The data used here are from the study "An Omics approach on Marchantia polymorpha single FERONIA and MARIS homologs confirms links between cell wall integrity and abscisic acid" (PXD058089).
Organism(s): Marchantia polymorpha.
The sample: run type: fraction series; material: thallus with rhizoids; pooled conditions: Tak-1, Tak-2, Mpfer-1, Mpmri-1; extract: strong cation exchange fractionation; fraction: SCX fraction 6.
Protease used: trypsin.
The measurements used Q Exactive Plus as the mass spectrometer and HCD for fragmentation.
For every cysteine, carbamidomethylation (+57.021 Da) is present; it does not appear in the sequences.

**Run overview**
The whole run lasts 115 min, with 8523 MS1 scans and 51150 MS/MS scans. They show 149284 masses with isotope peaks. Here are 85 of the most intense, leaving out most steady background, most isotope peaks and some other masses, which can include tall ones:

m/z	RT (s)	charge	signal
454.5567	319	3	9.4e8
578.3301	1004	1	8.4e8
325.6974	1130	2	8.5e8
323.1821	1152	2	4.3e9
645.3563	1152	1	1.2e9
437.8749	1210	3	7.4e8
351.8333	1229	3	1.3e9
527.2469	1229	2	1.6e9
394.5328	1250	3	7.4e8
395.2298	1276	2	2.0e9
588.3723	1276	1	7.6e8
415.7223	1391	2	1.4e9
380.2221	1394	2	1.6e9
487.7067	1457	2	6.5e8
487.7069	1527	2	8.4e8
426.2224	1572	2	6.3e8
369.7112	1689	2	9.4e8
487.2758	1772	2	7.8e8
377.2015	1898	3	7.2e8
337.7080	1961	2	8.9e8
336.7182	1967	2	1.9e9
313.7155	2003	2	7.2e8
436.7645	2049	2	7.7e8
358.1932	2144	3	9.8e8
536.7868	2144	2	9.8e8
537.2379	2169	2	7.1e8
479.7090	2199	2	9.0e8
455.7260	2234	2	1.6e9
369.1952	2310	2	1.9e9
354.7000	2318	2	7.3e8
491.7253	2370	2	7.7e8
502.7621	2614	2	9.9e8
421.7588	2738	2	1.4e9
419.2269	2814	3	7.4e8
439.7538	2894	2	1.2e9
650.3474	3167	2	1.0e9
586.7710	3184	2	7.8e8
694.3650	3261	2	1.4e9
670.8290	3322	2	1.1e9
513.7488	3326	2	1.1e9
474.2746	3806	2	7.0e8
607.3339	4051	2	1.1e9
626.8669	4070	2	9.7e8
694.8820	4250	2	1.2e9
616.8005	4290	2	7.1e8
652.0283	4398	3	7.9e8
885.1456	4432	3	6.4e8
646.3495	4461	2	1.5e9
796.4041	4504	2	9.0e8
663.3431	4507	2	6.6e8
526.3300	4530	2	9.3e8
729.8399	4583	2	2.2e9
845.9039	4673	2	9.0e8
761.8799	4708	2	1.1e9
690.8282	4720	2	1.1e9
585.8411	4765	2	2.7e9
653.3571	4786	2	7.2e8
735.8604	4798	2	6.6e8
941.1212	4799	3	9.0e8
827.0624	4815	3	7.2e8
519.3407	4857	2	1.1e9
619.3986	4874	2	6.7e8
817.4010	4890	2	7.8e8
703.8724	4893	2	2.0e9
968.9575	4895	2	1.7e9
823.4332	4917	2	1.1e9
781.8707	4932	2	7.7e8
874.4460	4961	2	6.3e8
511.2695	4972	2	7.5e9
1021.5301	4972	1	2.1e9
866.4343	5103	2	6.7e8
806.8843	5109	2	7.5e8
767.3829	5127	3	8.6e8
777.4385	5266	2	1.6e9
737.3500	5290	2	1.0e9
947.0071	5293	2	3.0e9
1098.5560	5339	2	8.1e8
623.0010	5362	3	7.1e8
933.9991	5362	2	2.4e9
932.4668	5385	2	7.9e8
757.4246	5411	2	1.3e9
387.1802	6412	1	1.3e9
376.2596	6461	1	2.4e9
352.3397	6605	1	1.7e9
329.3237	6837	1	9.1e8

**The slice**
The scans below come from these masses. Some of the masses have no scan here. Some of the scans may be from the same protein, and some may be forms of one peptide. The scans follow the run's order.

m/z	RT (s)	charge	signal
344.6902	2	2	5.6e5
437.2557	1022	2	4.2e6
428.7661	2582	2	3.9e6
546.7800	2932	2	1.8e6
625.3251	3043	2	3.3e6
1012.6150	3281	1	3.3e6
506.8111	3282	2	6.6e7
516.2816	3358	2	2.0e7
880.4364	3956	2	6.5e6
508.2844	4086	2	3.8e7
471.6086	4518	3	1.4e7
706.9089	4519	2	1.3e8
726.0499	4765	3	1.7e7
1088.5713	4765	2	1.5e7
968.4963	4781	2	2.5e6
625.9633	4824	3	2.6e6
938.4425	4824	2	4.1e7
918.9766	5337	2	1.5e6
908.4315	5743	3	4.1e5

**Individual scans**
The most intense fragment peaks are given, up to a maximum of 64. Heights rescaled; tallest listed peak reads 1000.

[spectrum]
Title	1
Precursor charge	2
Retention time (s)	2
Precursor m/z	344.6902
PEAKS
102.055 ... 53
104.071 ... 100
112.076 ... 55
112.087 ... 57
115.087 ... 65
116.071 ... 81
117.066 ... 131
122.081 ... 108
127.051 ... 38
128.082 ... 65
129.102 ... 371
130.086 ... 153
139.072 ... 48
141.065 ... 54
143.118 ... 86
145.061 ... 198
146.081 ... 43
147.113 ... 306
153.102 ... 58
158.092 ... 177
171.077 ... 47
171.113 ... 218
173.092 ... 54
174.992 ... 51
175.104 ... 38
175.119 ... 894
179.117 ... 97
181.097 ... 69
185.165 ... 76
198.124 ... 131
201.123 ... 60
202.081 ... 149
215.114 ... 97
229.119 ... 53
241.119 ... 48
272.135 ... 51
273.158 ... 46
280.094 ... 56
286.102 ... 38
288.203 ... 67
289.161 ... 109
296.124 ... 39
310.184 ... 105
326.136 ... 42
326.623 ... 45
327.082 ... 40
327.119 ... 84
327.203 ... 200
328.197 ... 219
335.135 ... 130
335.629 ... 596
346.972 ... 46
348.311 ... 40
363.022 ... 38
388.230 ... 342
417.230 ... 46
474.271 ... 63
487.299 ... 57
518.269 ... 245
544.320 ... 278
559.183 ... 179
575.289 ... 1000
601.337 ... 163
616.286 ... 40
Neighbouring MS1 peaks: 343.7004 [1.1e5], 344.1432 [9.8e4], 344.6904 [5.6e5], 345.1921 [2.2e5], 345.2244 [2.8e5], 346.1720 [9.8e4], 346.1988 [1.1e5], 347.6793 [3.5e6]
Fragment assignments:
175.119: y1 +R
289.161: y2 +N
388.230: y3 +V
487.299: y4 +V
544.320: y5 +G
601.337: y6 +G
145.061: b2 +SG
202.081: b3 +G
158.092: y1-17
272.135: y2-17
127.051: b2-18
117.066: a2
112.087: imm R-17
Peptide: SGGVVNR
Posterior probability: 99%

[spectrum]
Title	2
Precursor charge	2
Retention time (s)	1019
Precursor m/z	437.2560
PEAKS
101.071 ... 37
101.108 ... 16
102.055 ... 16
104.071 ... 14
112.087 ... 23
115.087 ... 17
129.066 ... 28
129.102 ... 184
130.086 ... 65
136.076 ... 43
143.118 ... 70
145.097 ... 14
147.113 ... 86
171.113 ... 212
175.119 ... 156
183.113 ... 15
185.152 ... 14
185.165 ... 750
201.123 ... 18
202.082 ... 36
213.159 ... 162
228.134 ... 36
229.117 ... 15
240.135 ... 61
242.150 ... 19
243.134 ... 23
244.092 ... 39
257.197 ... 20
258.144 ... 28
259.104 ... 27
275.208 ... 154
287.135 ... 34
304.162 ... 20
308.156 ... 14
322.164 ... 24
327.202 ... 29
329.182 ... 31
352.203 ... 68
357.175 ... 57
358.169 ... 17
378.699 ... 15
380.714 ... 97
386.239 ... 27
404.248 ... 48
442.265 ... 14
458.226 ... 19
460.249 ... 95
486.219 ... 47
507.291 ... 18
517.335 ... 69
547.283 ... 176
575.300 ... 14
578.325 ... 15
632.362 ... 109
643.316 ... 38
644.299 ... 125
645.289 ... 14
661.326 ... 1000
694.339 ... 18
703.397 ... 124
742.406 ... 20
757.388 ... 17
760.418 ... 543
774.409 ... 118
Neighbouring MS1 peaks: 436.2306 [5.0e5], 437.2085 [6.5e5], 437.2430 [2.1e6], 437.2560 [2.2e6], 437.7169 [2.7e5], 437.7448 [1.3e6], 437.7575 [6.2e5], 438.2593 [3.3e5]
Fragment assignments:
147.113: y1 +K
275.208: y2 +K
404.248: y3 +E
517.335: y4 +I
632.362: y5 +D
703.397: y6 +A
352.203: y6^2
760.418: y7 +G
380.714: y7^2
171.113: b2 +LG
242.150: b3 +A
357.175: b4 +D
129.102: y1-18
130.086: y1-17
257.197: y2-18
386.239: y3-18
742.406: y7-18
143.118: a2
329.182: a4
244.092: int GAD
101.108: imm K
102.055: imm E
Peptide: LGADIEKK
Posterior probability: 99%
Apparently also in the isolation window: VINSGVER (2+, m/z 437.24): y1 175.119, b2 213.159, y2 304.162, b3 327.202, y4 460.249, y5 547.283, y6 661.326, y7 774.409

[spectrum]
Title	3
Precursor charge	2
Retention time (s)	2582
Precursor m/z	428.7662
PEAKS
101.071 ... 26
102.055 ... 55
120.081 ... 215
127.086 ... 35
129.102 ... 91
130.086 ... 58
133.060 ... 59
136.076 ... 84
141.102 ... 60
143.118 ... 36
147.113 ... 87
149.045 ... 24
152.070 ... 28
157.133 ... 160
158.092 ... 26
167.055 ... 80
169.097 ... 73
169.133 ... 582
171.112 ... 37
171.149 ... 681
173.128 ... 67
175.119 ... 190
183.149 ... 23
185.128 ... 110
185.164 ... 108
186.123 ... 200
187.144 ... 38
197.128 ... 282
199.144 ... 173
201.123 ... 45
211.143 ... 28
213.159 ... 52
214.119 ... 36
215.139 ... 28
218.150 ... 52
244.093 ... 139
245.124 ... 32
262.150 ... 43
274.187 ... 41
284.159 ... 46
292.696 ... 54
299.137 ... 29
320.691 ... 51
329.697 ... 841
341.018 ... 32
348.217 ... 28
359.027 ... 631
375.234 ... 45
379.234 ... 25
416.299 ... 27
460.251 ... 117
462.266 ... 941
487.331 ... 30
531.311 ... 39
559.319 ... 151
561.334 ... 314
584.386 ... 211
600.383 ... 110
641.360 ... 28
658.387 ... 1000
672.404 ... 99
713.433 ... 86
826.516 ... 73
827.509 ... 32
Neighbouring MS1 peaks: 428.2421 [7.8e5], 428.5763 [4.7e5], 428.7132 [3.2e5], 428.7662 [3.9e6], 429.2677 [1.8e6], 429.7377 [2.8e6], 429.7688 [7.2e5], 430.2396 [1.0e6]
Fragment assignments:
175.119: y1 +R
262.150: y2 +S
375.234: y3 +I
462.266: y4 +S
561.334: y5 +V
658.387: y6 +P
329.697: y6^2
379.234: y7^2 +V
199.144: b2 +VV
158.092: y1-17
245.124: y2-17
641.360: y6-17
320.691: y6-18^2
171.149: a2
169.133: int VP-28
173.128: int SI-28
197.128: int VP
201.123: int SI
284.159: int PVS
Peptide: VVPVSISR
Posterior probability: 99%

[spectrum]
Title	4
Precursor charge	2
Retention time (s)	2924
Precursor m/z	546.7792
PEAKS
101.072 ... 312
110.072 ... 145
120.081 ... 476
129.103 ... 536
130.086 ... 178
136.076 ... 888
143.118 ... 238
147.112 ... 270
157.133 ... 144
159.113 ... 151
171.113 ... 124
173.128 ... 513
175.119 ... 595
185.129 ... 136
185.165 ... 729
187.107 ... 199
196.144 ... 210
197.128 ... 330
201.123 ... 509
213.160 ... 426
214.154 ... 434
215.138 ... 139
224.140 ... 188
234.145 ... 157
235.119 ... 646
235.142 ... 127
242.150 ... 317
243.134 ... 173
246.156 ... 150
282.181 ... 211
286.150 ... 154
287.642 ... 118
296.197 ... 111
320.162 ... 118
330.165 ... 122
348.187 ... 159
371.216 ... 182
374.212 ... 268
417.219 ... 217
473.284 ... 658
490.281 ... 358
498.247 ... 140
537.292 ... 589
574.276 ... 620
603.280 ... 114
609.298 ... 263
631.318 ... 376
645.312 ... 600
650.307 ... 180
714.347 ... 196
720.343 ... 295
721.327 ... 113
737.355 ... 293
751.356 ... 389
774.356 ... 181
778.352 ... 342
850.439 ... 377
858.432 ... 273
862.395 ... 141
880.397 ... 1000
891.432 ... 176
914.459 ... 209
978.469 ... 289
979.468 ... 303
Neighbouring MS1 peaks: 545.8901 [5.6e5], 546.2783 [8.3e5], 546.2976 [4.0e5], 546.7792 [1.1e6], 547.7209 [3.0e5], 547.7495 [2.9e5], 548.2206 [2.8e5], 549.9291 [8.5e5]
Fragment assignments:
175.119: y1 +R
490.281: y4 +PAF
650.307: y5 +C
751.356: y6 +T
880.397: y7 +E
979.468: y8 +V
213.160: b2 +LV
603.280: b5 +ETC
862.395: y7-18
185.165: a2
330.165: int VET
120.081: imm F
Peptide: LVETCPAFR
Posterior probability: 99%

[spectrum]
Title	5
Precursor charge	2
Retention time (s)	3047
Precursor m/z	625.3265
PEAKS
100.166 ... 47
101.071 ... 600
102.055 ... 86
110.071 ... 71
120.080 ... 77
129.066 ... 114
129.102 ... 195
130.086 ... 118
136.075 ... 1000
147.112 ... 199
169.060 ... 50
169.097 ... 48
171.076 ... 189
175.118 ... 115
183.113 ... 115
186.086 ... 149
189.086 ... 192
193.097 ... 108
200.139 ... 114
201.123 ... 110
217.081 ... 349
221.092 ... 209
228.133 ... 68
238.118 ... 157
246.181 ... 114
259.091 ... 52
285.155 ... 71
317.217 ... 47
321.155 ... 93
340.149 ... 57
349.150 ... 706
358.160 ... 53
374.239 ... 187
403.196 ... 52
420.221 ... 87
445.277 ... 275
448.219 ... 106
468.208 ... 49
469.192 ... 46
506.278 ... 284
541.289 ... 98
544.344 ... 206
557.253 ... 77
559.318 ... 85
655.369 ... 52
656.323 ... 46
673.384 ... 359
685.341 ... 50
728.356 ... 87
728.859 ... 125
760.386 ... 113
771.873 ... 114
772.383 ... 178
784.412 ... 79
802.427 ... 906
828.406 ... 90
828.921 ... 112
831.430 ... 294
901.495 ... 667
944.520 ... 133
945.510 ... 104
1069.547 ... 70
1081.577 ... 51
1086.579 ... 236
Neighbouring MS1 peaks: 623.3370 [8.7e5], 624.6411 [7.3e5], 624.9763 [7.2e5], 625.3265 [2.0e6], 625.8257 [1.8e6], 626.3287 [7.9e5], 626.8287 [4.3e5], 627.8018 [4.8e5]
Fragment assignments:
147.112: y1 +K
246.181: y2 +V
317.217: y3 +A
374.239: y4 +G
445.277: y5 +A
544.344: y6 +V
673.384: y7 +E
802.427: y8 +E
901.495: y9 +V
1086.579: y11 +GQ
221.092: b2 +YG
349.150: b3 +Q
448.219: b4 +V
129.102: y1-18
130.086: y1-17
655.369: y7-18
784.412: y8-18
506.278: y10-18^2
1069.547: y11-17
193.097: a2
321.155: a3
420.221: a4
129.066: int AG
186.086: int GQ
200.139: int QV-28
228.133: int QV
259.091: int EE
285.155: int GQV
340.149: int VEE-18
358.160: int VEE
101.071: imm Q
102.055: imm E
136.075: imm Y
Peptide: YGQVEEVAGAVK
Posterior probability: 99%
Apparently also in the isolation window: TDLSSASEHIASNPSTVR (3+, m/z 624.64): y1 175.118, b2 217.081, y5 559.318, y8 831.430, y9 944.520, y10 1081.577

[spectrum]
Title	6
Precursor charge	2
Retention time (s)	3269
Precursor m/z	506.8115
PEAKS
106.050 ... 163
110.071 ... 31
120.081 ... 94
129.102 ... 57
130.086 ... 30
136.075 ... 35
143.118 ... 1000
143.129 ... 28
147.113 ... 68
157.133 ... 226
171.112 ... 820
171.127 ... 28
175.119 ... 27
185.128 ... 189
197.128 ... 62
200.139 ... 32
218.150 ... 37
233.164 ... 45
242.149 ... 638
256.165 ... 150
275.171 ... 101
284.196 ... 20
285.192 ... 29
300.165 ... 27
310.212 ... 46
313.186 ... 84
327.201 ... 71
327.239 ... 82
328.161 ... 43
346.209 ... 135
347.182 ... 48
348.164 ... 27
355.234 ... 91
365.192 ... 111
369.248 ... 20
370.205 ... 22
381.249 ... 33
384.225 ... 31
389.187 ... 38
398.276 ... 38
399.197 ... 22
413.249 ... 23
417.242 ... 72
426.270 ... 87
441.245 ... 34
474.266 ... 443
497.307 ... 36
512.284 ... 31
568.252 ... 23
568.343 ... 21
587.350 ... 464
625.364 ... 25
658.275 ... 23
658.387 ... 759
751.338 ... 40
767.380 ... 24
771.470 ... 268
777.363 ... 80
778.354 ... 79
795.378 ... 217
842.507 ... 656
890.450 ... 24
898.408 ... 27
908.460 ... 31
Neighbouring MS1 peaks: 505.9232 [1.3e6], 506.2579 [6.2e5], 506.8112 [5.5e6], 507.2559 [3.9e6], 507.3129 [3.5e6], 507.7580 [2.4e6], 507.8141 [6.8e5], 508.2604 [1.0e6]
Fragment assignments:
147.113: y1 +K
218.150: y2 +A
275.171: y3 +G
346.209: y4 +A
417.242: y5 +A
474.266: y6 +G
587.350: y7 +L
658.387: y8 +A
771.470: y9 +L
842.507: y10 +A
171.112: b2 +AV
242.149: b3 +A
355.234: b4 +L
426.270: b5 +A
129.102: y1-18
130.086: y1-17
200.139: y2-18
413.249: y10-17^2
143.118: a2
327.239: a4
398.276: a5
157.133: int AL-28
185.128: int AL
256.165: int ALA
284.196: int VAL
313.186: int ALGA
369.248: int ALAL
Peptide: AVALALGAAGAK
Posterior probability: 99%

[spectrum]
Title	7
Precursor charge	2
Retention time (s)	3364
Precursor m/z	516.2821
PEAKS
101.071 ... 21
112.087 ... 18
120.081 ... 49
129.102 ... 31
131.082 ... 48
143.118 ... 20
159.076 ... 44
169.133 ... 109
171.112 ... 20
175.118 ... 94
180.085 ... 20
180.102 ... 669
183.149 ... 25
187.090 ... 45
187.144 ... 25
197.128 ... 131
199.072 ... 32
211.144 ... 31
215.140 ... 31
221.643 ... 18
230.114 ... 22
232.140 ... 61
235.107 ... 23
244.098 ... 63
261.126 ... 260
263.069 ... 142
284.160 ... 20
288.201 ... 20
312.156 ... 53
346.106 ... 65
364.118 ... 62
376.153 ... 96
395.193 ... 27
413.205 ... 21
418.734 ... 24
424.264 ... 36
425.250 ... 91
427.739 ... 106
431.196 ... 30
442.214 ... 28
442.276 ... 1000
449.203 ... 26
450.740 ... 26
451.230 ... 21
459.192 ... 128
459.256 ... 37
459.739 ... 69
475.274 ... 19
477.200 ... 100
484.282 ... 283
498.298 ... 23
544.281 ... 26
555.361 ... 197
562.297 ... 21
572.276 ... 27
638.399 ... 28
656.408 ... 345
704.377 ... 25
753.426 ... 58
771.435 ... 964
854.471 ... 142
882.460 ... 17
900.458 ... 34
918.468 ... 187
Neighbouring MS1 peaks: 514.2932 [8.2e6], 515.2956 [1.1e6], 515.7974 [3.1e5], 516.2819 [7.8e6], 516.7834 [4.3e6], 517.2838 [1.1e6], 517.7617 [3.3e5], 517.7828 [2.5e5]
Fragment assignments:
175.118: y1 +R
232.140: y2 +G
442.276: y4 +PL
221.643: y4^2
555.361: y5 +I
656.408: y6 +T
771.435: y7 +D
918.468: y8 +M[Oxidation]
459.739: y8^2
261.126: b2 +IM[Oxidation]
376.153: b3 +D
477.200: b4 +T
424.264: y4-18
425.250: y4-17
638.399: y6-18
753.426: y7-18
854.471: y8-64
900.458: y8-18
427.739: y8-64^2
451.230: y8-17^2
197.128: b2-64
312.156: b3-64
413.205: b4-64
459.192: b4-18
572.276: b5-18
449.203: a4
484.282: prec-64^2
143.118: int LG-28
171.112: int LG
183.149: int IP-28
187.144: int TI-28
211.144: int IP
215.140: int TI
263.069: int M[Oxidation]D
346.106: int M[Oxidation]DT-18
364.118: int M[Oxidation]DT
112.087: imm R-17
Peptide: IM[Oxidation]DTIPLGR
Posterior probability: 99%

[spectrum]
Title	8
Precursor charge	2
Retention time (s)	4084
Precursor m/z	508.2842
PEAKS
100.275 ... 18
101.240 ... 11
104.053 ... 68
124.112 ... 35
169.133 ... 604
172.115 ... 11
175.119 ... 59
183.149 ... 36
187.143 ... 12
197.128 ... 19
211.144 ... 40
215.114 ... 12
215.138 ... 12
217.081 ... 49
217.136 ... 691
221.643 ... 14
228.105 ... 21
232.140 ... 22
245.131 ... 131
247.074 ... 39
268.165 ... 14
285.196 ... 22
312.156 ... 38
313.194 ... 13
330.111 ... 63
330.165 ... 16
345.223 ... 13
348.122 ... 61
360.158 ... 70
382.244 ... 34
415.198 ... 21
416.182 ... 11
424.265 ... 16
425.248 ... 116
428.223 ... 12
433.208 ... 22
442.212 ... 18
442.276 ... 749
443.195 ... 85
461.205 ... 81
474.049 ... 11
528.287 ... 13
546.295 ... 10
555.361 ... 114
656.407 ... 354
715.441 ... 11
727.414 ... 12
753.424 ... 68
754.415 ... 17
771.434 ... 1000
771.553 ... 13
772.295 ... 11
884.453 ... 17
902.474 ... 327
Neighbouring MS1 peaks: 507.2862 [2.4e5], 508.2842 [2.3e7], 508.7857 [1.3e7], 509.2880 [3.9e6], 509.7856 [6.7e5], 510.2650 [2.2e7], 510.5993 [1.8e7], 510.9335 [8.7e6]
Compared with scan 7, the neutral mass is about 16.00 Da lighter. The peaks in common include that scan's y1, y2, y4, y4^2, y5, y6 and y7. Moved by the same mass: that scan's b2 to 245.131, b3 to 360.158, b4 to 461.205, y8 to 902.474.
Fragment assignments:
175.119: y1 +R
232.140: y2 +G
345.223: y3 +L
442.276: y4 +P
221.643: y4^2
555.361: y5 +I
656.407: y6 +T
771.434: y7 +D
902.474: y8 +M
245.131: b2 +IM
360.158: b3 +D
461.205: b4 +T
215.114: y2-17
424.265: y4-18
425.248: y4-17
753.424: y7-18
754.415: y7-17
443.195: b4-18
217.136: a2
433.208: a4
183.149: int IP-28
187.143: int TI-28
197.128: int TI-18
211.144: int IP
215.138: int TI
217.081: int DT
247.074: int MD
268.165: int PLG
312.156: int DTI-18
330.111: int MDT-18
330.165: int DTI
348.122: int MDT
104.053: imm M
Peptide: IMDTIPLGR
Posterior probability: 99%

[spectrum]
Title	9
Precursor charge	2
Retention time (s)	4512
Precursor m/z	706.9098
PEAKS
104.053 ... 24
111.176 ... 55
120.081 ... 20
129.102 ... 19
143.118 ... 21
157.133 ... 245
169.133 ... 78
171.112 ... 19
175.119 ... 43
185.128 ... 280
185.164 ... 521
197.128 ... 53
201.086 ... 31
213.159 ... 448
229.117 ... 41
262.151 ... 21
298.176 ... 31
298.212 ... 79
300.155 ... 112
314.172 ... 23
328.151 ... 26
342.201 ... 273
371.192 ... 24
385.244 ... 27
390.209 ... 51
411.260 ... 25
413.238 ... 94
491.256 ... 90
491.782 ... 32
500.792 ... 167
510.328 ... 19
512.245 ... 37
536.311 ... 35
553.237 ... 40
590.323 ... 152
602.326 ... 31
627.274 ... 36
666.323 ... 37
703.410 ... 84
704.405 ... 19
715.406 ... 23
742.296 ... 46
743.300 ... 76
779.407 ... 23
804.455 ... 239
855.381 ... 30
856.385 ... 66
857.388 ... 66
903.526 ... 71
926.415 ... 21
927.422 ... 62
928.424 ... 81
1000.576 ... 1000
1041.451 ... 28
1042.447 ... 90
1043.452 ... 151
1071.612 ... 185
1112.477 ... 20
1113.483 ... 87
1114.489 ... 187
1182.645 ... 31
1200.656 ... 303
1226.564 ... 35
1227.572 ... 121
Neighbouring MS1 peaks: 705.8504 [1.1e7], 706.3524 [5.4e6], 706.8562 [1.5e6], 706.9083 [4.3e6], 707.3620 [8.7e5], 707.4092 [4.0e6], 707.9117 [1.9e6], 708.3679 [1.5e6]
Fragment assignments:
175.119: y1 +R
262.151: y2 +S
390.209: y4 +GA
491.256: y5 +T
590.323: y6 +V
703.410: y7 +I
804.455: y8 +T
903.526: y9 +V
1000.576: y10 +P
500.792: y10^2
1071.612: y11 +A
536.311: y11^2
1200.656: y12 +E
213.159: b2 +LV
342.201: b3 +E
413.238: b4 +A
491.782: y10-18^2
1182.645: y12-18
185.164: a2
385.244: a4
169.133: int PV-28
197.128: int PV
201.086: int EA
229.117: int VE
298.176: int PVT
300.155: int VEA
411.260: int PVTI
510.328: int PVTIV
Peptide: LVEAPVTIVTGASR
Posterior probability: 99%
Apparently also in the isolation window: AILADALDDSYSR (2+, m/z 705.35): b2 185.128, b3 298.212, y4 512.245, y5 627.274, y6 742.296, y7 855.381, y8 926.415, y9 1041.451, y10 1112.477

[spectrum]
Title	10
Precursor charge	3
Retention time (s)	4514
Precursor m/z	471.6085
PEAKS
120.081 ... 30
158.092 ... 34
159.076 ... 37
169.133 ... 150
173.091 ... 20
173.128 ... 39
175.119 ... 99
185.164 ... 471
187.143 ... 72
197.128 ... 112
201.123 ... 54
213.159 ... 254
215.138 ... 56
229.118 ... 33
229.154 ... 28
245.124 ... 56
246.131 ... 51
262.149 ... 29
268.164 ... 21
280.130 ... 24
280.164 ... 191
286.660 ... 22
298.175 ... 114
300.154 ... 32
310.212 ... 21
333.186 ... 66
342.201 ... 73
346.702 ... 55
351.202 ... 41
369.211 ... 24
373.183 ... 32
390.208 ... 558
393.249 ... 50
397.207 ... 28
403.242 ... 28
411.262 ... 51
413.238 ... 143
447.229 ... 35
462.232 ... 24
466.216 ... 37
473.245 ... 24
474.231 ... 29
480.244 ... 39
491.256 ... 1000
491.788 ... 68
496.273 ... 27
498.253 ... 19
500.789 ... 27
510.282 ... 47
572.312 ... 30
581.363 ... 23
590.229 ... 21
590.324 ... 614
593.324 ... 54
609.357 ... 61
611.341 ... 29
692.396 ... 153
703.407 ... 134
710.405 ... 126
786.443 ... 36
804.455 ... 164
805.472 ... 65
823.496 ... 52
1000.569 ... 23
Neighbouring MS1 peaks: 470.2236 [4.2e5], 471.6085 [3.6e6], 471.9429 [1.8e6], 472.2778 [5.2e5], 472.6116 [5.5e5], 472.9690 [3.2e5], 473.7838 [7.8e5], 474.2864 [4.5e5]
The same neutral mass as scan 9, at another charge and at about the same time. Shared peaks include scan 9's y2, y4, y5, y6, y7, y8, y10 and y10^2.
Fragment assignments:
175.119: y1 +R
262.149: y2 +S
333.186: y3 +A
390.208: y4 +G
491.256: y5 +T
246.131: y5^2
590.324: y6 +V
703.407: y7 +I
804.455: y8 +T
1000.569: y10 +PV
500.789: y10^2
213.159: b2 +LV
342.201: b3 +E
413.238: b4 +A
609.357: b6 +PV
710.405: b7 +T
823.496: b8 +I
158.092: y1-17
245.124: y2-17
373.183: y4-17
473.245: y5-18
474.231: y5-17
572.312: y6-18
286.660: y6-18^2
786.443: y8-18
491.788: y10-18^2
692.396: b7-18
805.472: b8-18
185.164: a2
581.363: a6
159.076: int TG
169.133: int PV-28
173.128: int VT-28
187.143: int TI-28
197.128: int PV
201.123: int VT
215.138: int TI
229.118: int VE
268.164: int APV
280.164: int PVT-18
298.175: int PVT
300.154: int VEA
369.211: int APVT
397.207: int VEAP
411.262: int PVTI
Peptide: LVEAPVTIVTGASR
Posterior probability: 99%

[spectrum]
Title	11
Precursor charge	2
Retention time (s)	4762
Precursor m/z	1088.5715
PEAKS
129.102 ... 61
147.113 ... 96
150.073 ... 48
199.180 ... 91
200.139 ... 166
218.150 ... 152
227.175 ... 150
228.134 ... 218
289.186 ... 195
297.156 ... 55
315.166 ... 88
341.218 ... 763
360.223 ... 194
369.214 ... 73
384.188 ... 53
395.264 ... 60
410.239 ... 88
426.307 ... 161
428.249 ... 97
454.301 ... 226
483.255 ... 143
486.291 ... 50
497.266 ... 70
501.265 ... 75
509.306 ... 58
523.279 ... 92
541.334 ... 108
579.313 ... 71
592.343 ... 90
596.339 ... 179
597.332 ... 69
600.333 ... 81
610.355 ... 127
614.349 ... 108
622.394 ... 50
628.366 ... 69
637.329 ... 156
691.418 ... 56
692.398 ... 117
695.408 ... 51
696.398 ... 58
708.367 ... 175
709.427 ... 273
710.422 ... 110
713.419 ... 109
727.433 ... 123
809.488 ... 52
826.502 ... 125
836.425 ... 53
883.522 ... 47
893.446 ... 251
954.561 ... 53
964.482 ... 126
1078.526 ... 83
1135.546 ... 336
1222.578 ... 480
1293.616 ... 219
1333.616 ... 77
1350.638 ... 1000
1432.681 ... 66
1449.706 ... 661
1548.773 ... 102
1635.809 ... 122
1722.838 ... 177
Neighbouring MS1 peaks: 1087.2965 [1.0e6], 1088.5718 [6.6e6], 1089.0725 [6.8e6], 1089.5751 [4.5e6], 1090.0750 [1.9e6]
Fragment assignments:
147.113: y1 +K
218.150: y2 +A
289.186: y3 +A
360.223: y4 +A
637.329: y6 +NY
708.367: y7 +A
836.425: y8 +Q
893.446: y9 +G
964.482: y10 +A
1078.526: y11 +N
1135.546: y12 +G
1222.578: y13 +S
1293.616: y14 +A
1350.638: y15 +G
1449.706: y16 +V
1548.773: y17 +V
1635.809: y18 +S
1722.838: y19 +S
227.175: b2 +II
341.218: b3 +N
454.301: b4 +I
541.334: b5 +S
628.366: b6 +S
727.433: b7 +V
826.502: b8 +V
883.522: b9 +G
954.561: b10 +A
129.102: y1-18
200.139: y2-18
1333.616: y15-17
1432.681: y16-17
610.355: b6-18
709.427: b7-18
199.180: a2
426.307: a4
228.134: int IN
297.156: int NIS-18
315.166: int NIS
428.249: int INIS
Peptide: IINISSVVGASGNAGQANYAAAK
Posterior probability: 99%

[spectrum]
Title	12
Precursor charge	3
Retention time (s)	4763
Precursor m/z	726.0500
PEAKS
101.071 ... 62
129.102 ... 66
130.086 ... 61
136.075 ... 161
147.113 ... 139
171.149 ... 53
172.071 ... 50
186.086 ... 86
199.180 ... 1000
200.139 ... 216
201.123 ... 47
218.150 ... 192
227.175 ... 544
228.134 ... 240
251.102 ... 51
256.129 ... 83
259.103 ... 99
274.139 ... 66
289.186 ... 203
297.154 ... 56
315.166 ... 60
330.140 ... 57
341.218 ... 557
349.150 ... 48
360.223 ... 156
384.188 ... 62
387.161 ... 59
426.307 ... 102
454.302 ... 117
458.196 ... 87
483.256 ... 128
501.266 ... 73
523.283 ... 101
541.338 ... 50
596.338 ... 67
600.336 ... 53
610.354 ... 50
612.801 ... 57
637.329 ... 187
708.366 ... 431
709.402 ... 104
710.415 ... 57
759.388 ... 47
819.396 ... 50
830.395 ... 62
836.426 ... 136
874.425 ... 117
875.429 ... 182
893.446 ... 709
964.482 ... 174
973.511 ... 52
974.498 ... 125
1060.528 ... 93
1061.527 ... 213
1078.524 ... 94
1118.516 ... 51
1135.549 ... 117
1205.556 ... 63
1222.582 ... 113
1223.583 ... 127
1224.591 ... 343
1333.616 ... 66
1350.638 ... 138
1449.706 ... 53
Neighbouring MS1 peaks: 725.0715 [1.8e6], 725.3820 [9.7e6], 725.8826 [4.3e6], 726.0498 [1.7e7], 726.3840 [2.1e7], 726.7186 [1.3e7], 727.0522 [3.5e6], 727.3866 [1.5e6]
Same neutral mass as scan 11, in a different charge state and at about the same time. Recurring here: that scan's y8, y9, y10, y11, y12, y13, y15 and y16.
Fragment assignments:
147.113: y1 +K
218.150: y2 +A
289.186: y3 +A
360.223: y4 +A
523.283: y5 +Y
637.329: y6 +N
708.366: y7 +A
836.426: y8 +Q
893.446: y9 +G
964.482: y10 +A
1078.524: y11 +N
1135.549: y12 +G
1222.582: y13 +S
1350.638: y15 +GA
1449.706: y16 +V
227.175: b2 +II
341.218: b3 +N
454.302: b4 +I
541.338: b5 +S
129.102: y1-18
130.086: y1-17
200.139: y2-18
201.123: y2-17
819.396: y8-17
1118.516: y12-17
1205.556: y13-17
1333.616: y15-17
610.354: b6-18
199.180: a2
426.307: a4
172.071: int GN
186.086: int NA
228.134: int IN
256.129: int SSV-18
259.103: int SGN
274.139: int SSV
297.154: int NIS-18
315.166: int NIS
330.140: int ASGN
349.150: int ANY
101.071: imm Q
136.075: imm Y
1223.583: y13+i
Peptide: IINISSVVGASGNAGQANYAAAK
Posterior probability: 99%

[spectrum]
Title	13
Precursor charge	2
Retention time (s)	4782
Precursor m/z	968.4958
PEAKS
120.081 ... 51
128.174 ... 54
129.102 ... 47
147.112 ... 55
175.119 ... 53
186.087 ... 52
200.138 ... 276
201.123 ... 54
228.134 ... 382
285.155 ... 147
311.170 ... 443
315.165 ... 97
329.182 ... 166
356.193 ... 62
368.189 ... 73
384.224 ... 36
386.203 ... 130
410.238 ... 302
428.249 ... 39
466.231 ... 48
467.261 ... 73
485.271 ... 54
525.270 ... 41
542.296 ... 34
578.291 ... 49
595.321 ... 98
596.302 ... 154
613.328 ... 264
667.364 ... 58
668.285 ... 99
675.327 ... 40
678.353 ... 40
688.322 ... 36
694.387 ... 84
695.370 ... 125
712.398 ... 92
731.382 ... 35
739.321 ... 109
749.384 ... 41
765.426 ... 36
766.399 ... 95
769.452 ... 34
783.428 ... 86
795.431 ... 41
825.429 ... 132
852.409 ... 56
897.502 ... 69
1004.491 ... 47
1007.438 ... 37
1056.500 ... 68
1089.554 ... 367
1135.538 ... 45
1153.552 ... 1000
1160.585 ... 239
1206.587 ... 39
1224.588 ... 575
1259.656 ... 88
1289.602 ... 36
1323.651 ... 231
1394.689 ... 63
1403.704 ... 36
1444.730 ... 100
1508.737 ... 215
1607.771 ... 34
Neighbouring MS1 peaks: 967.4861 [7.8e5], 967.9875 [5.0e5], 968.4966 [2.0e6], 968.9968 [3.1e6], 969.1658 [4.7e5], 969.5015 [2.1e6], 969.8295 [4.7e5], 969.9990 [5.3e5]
Fragment assignments:
147.112: y1 +K
466.231: y4 +M[Oxidation]TA
668.285: y6 +SD
739.321: y7 +A
852.409: y8 +I
1056.500: y10 +GF
1153.552: y11 +P
1224.588: y12 +A
1323.651: y13 +V
1394.689: y14 +A
1508.737: y15 +N
228.134: b2 +NI
329.182: b3 +T
428.249: b4 +V
542.296: b5 +N
613.328: b6 +A
712.398: b7 +V
783.428: b8 +A
129.102: y1-18
201.123: y2-17
675.327: y7-64
1089.554: y11-64
1135.538: y11-18
1160.585: y12-64
1206.587: y12-18
1259.656: y13-64
1444.730: y15-64
311.170: b3-18
410.238: b4-18
525.270: b5-17
595.321: b6-18
596.302: b6-17
694.387: b7-18
695.370: b7-17
765.426: b8-18
200.138: a2
186.087: int NA
285.155: int VNA
315.165: int TVN
356.193: int NAVA
384.224: int VNAV
386.203: int TVNA
120.081: imm F
Peptide: NITVNAVAPGFIASDM[Oxidation]TAK
Posterior probability: 99%

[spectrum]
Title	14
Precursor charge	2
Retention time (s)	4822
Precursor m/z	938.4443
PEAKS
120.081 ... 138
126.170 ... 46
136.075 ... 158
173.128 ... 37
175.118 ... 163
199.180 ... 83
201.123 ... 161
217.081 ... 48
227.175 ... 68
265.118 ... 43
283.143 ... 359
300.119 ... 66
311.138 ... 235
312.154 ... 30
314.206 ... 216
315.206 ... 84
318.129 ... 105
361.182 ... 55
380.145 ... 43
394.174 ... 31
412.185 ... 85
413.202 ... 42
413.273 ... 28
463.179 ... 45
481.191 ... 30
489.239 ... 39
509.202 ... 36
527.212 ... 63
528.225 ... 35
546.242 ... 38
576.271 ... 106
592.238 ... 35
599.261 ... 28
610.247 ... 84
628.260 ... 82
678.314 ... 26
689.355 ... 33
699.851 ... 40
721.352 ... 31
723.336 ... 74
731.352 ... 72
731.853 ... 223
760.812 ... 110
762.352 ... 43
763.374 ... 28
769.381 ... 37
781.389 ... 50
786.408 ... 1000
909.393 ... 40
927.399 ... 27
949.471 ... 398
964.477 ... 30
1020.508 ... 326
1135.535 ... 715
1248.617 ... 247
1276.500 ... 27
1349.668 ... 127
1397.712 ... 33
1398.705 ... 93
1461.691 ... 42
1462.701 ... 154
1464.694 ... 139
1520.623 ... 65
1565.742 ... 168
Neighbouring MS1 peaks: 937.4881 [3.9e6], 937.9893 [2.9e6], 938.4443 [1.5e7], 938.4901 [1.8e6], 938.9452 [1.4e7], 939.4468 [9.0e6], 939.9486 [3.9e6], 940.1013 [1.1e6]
Fragment assignments:
175.118: y1 +R
361.182: y3 +AD
489.239: y4 +Q
576.271: y5 +S
689.355: y6 +L
786.408: y7 +P
949.471: y8 +Y
1020.508: y9 +A
1135.535: y10 +D
1248.617: y11 +I
1349.668: y12 +T
1464.694: y13 +D
1565.742: y14 +T
311.138: b2 +FY
412.185: b3 +T
527.212: b4 +D
628.260: b5 +T
927.399: b8 +IDA
769.381: y7-17
394.174: b3-18
509.202: b4-18
610.247: b5-18
723.336: b6-18
909.393: b8-18
283.143: a2
173.128: int LS-28
201.123: int LS
217.081: int TD
265.118: int YT
300.119: int TDT-18
318.129: int TDT
380.145: int YTD
481.191: int YTDT
120.081: imm F
136.075: imm Y
Peptide: FYTDTIDAYPLSQADR
Posterior probability: 99%

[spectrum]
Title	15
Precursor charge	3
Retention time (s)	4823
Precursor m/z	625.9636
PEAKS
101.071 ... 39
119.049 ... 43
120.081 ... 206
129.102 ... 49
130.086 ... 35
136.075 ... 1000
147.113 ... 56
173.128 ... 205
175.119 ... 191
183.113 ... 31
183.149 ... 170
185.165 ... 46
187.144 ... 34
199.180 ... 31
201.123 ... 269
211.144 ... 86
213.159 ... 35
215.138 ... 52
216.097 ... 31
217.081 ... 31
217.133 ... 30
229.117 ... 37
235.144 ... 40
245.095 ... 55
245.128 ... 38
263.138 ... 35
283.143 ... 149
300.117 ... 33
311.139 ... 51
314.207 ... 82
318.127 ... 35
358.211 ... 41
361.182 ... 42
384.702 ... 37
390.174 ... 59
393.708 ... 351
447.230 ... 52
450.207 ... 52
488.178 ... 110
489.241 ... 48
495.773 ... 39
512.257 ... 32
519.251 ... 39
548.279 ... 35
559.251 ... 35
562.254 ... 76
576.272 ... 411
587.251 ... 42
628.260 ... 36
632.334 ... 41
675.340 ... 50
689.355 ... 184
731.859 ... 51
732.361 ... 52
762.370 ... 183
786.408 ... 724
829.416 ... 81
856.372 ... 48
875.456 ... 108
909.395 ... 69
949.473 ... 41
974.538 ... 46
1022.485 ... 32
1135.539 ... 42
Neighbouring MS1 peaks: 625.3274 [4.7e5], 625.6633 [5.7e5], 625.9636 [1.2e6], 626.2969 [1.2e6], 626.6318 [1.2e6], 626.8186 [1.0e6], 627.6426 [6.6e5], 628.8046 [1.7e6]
Same neutral mass as scan 14, in a different charge state and at about the same time. Shared peaks include scan 14's y1, y3, y4, y5, y6, y7, y8 and y10.
Fragment assignments:
175.119: y1 +R
361.182: y3 +AD
489.241: y4 +Q
576.272: y5 +S
689.355: y6 +L
786.408: y7 +P
393.708: y7^2
949.473: y8 +Y
1135.539: y10 +DA
675.340: y12^2 +TI
311.139: b2 +FY
628.260: b5 +TDT
856.372: b7 +ID
559.251: y5-17
384.702: y7-18^2
909.395: b8-18
283.143: a2
173.128: int LS-28
183.113: int LS-18
183.149: int PL-28
187.144: int TI-28
201.123: int LS
211.144: int PL
215.138: int TI
216.097: int SQ
217.081: int TD
229.117: int ID
300.117: int TDT-18
318.127: int TDT
101.071: imm Q
120.081: imm F
136.075: imm Y
Peptide: FYTDTIDAYPLSQADR
Posterior probability: 99%

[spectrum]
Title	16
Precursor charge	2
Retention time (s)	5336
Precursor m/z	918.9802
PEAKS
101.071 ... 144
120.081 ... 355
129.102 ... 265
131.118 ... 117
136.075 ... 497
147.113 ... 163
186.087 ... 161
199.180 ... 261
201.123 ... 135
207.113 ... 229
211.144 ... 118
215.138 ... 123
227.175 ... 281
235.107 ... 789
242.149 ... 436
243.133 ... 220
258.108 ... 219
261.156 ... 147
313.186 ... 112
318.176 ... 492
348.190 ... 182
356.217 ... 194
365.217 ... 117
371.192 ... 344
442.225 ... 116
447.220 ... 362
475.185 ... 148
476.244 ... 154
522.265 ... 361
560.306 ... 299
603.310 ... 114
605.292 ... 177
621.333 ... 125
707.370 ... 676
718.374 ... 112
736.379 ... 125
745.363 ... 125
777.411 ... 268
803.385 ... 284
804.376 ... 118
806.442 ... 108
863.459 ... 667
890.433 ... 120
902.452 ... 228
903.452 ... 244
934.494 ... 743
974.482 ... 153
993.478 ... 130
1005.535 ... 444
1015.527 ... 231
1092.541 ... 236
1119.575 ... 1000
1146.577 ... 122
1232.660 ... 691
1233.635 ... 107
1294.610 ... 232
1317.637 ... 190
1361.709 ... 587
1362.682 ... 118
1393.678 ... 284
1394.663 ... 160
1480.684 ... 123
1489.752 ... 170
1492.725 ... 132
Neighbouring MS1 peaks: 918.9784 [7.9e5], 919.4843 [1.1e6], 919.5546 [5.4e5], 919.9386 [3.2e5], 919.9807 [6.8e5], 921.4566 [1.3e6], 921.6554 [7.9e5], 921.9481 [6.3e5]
Fragment assignments:
147.113: y1 +K
261.156: y2 +N
318.176: y3 +G
447.220: y4 +E
560.306: y5 +L
707.370: y6 +F
806.442: y7 +V
863.459: y8 +G
934.494: y9 +A
1005.535: y10 +A
1119.575: y11 +N
1232.660: y12 +L
1361.709: y13 +E
1489.752: y14 +Q
235.107: b2 +YA
348.190: b3 +L
476.244: b4 +Q
605.292: b5 +E
718.374: b6 +L
903.452: b8 +NA
974.482: b9 +A
129.102: y1-18
736.379: y14-18^2
207.113: a2
186.087: int NA
215.138: int EL-28
242.149: int LQ
243.133: int EL
258.108: int QE
313.186: int ALQ
371.192: int LQE
442.225: int ALQE
101.071: imm Q
120.081: imm F
136.075: imm Y
Peptide: YALQELNAAGVFLEGNK
Posterior probability: 99%

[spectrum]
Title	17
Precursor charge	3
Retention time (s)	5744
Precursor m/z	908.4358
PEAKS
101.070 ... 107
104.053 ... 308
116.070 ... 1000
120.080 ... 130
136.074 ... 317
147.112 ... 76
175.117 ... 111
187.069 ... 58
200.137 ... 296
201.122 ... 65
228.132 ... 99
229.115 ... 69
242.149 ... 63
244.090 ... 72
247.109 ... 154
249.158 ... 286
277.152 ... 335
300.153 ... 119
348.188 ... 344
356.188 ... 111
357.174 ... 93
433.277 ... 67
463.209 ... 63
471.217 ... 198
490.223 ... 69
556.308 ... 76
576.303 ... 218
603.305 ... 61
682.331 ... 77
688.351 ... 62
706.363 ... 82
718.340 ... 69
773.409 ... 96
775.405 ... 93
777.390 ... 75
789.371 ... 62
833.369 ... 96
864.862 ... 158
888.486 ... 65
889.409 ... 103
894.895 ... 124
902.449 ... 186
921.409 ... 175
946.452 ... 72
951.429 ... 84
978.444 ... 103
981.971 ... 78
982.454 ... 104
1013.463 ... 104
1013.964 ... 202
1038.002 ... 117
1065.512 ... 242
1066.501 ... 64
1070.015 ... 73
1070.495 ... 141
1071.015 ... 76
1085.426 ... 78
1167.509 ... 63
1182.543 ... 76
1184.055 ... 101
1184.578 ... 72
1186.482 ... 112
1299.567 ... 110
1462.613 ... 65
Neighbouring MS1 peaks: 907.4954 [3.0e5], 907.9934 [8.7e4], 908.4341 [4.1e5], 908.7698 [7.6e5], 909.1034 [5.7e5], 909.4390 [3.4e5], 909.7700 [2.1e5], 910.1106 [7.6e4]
Fragment assignments:
116.070: y1 +P
247.109: y2 +M
982.454: y18^2
277.152: b2 +YL
348.188: b3 +A
576.303: b5 +LD
902.449: b9
1065.512: b10 +Y
1182.543: b22^2
249.158: a2
201.122: int LD-28
229.115: int LD
300.153: int ALD
490.223: int PSAAY
603.305: int PSAAYI
101.070: imm Q
104.053: imm M
136.074: imm Y
Peptide: YLALDPSAAYITGQCLHIN[Deamidated]GGM[Oxidation]LMP
Posterior probability: 85%

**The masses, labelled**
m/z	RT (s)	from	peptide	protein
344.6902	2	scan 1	SGGVVNR	Protein CLP1 homolog (A0A176W9A2)
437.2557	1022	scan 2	LGADIEKK	3-oxoacyl-[acyl-carrier-protein] reductase (A0A176WM52)
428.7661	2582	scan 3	VVPVSISR	Protein CLP1 homolog (A0A176W9A2)
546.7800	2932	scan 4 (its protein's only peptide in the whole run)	LVETCPAFR	Uncharacterized protein (A0A176VSM9) (rests on one peptide)
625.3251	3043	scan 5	YGQVEEVAGAVK	3-oxoacyl-[acyl-carrier-protein] reductase (A0A176WM52)
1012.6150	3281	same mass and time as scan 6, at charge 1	AVALALGAAGAK	3-oxoacyl-[acyl-carrier-protein] reductase (A0A176WM52)
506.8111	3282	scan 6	AVALALGAAGAK	3-oxoacyl-[acyl-carrier-protein] reductase (A0A176WM52)
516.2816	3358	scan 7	IM[Oxidation]DTIPLGR	3-oxoacyl-[acyl-carrier-protein] reductase (A0A176WM52)
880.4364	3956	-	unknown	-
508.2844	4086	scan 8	IMDTIPLGR	3-oxoacyl-[acyl-carrier-protein] reductase (A0A176WM52)
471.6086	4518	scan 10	LVEAPVTIVTGASR	3-oxoacyl-[acyl-carrier-protein] reductase (A0A176WM52)
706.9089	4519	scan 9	LVEAPVTIVTGASR	3-oxoacyl-[acyl-carrier-protein] reductase (A0A176WM52)
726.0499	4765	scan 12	IINISSVVGASGNAGQANYAAAK	3-oxoacyl-[acyl-carrier-protein] reductase (A0A176WM52)
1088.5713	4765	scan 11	IINISSVVGASGNAGQANYAAAK	3-oxoacyl-[acyl-carrier-protein] reductase (A0A176WM52)
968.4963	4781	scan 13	NITVNAVAPGFIASDM[Oxidation]TAK	3-oxoacyl-[acyl-carrier-protein] reductase (A0A176WM52)
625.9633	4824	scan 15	FYTDTIDAYPLSQADR	Amidohydrolase-related domain-containing protein (A0AAF6BV55)
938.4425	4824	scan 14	FYTDTIDAYPLSQADR	Amidohydrolase-related domain-containing protein (A0AAF6BV55)
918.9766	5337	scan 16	YALQELNAAGVFLEGNK	Amidohydrolase-related domain-containing protein (A0AAF6BV55)
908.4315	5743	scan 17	YLALDPSAAYITGQCLHIN[Deamidated]GGM[Oxidation]LMP	3-oxoacyl-[acyl-carrier-protein] reductase (A0A176WM52)

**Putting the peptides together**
- Scans 1 and 3: 2 peptides of Protein CLP1 homolog (AXG93_4003s1150, A0A176W9A2). These scans cover residues 461-467 and 532-539 of its 598 residues.
- Scans 2, 5, 6, 7, 8, 9, 10, 11, 12, 13 and 17: 8 peptides of 3-oxoacyl-[acyl-carrier-protein] reductase (AXG93_1593s1770, A0A176WM52). These scans cover residues 96-109, 114-125, 231-253 and 271-343 of its 343 residues.
- Scans 14, 15 and 16: 2 peptides of Amidohydrolase-related domain-containing protein (Mp_7g01790, A0AAF6BV55). These scans cover residues 140-156 and 304-319 of its 338 residues.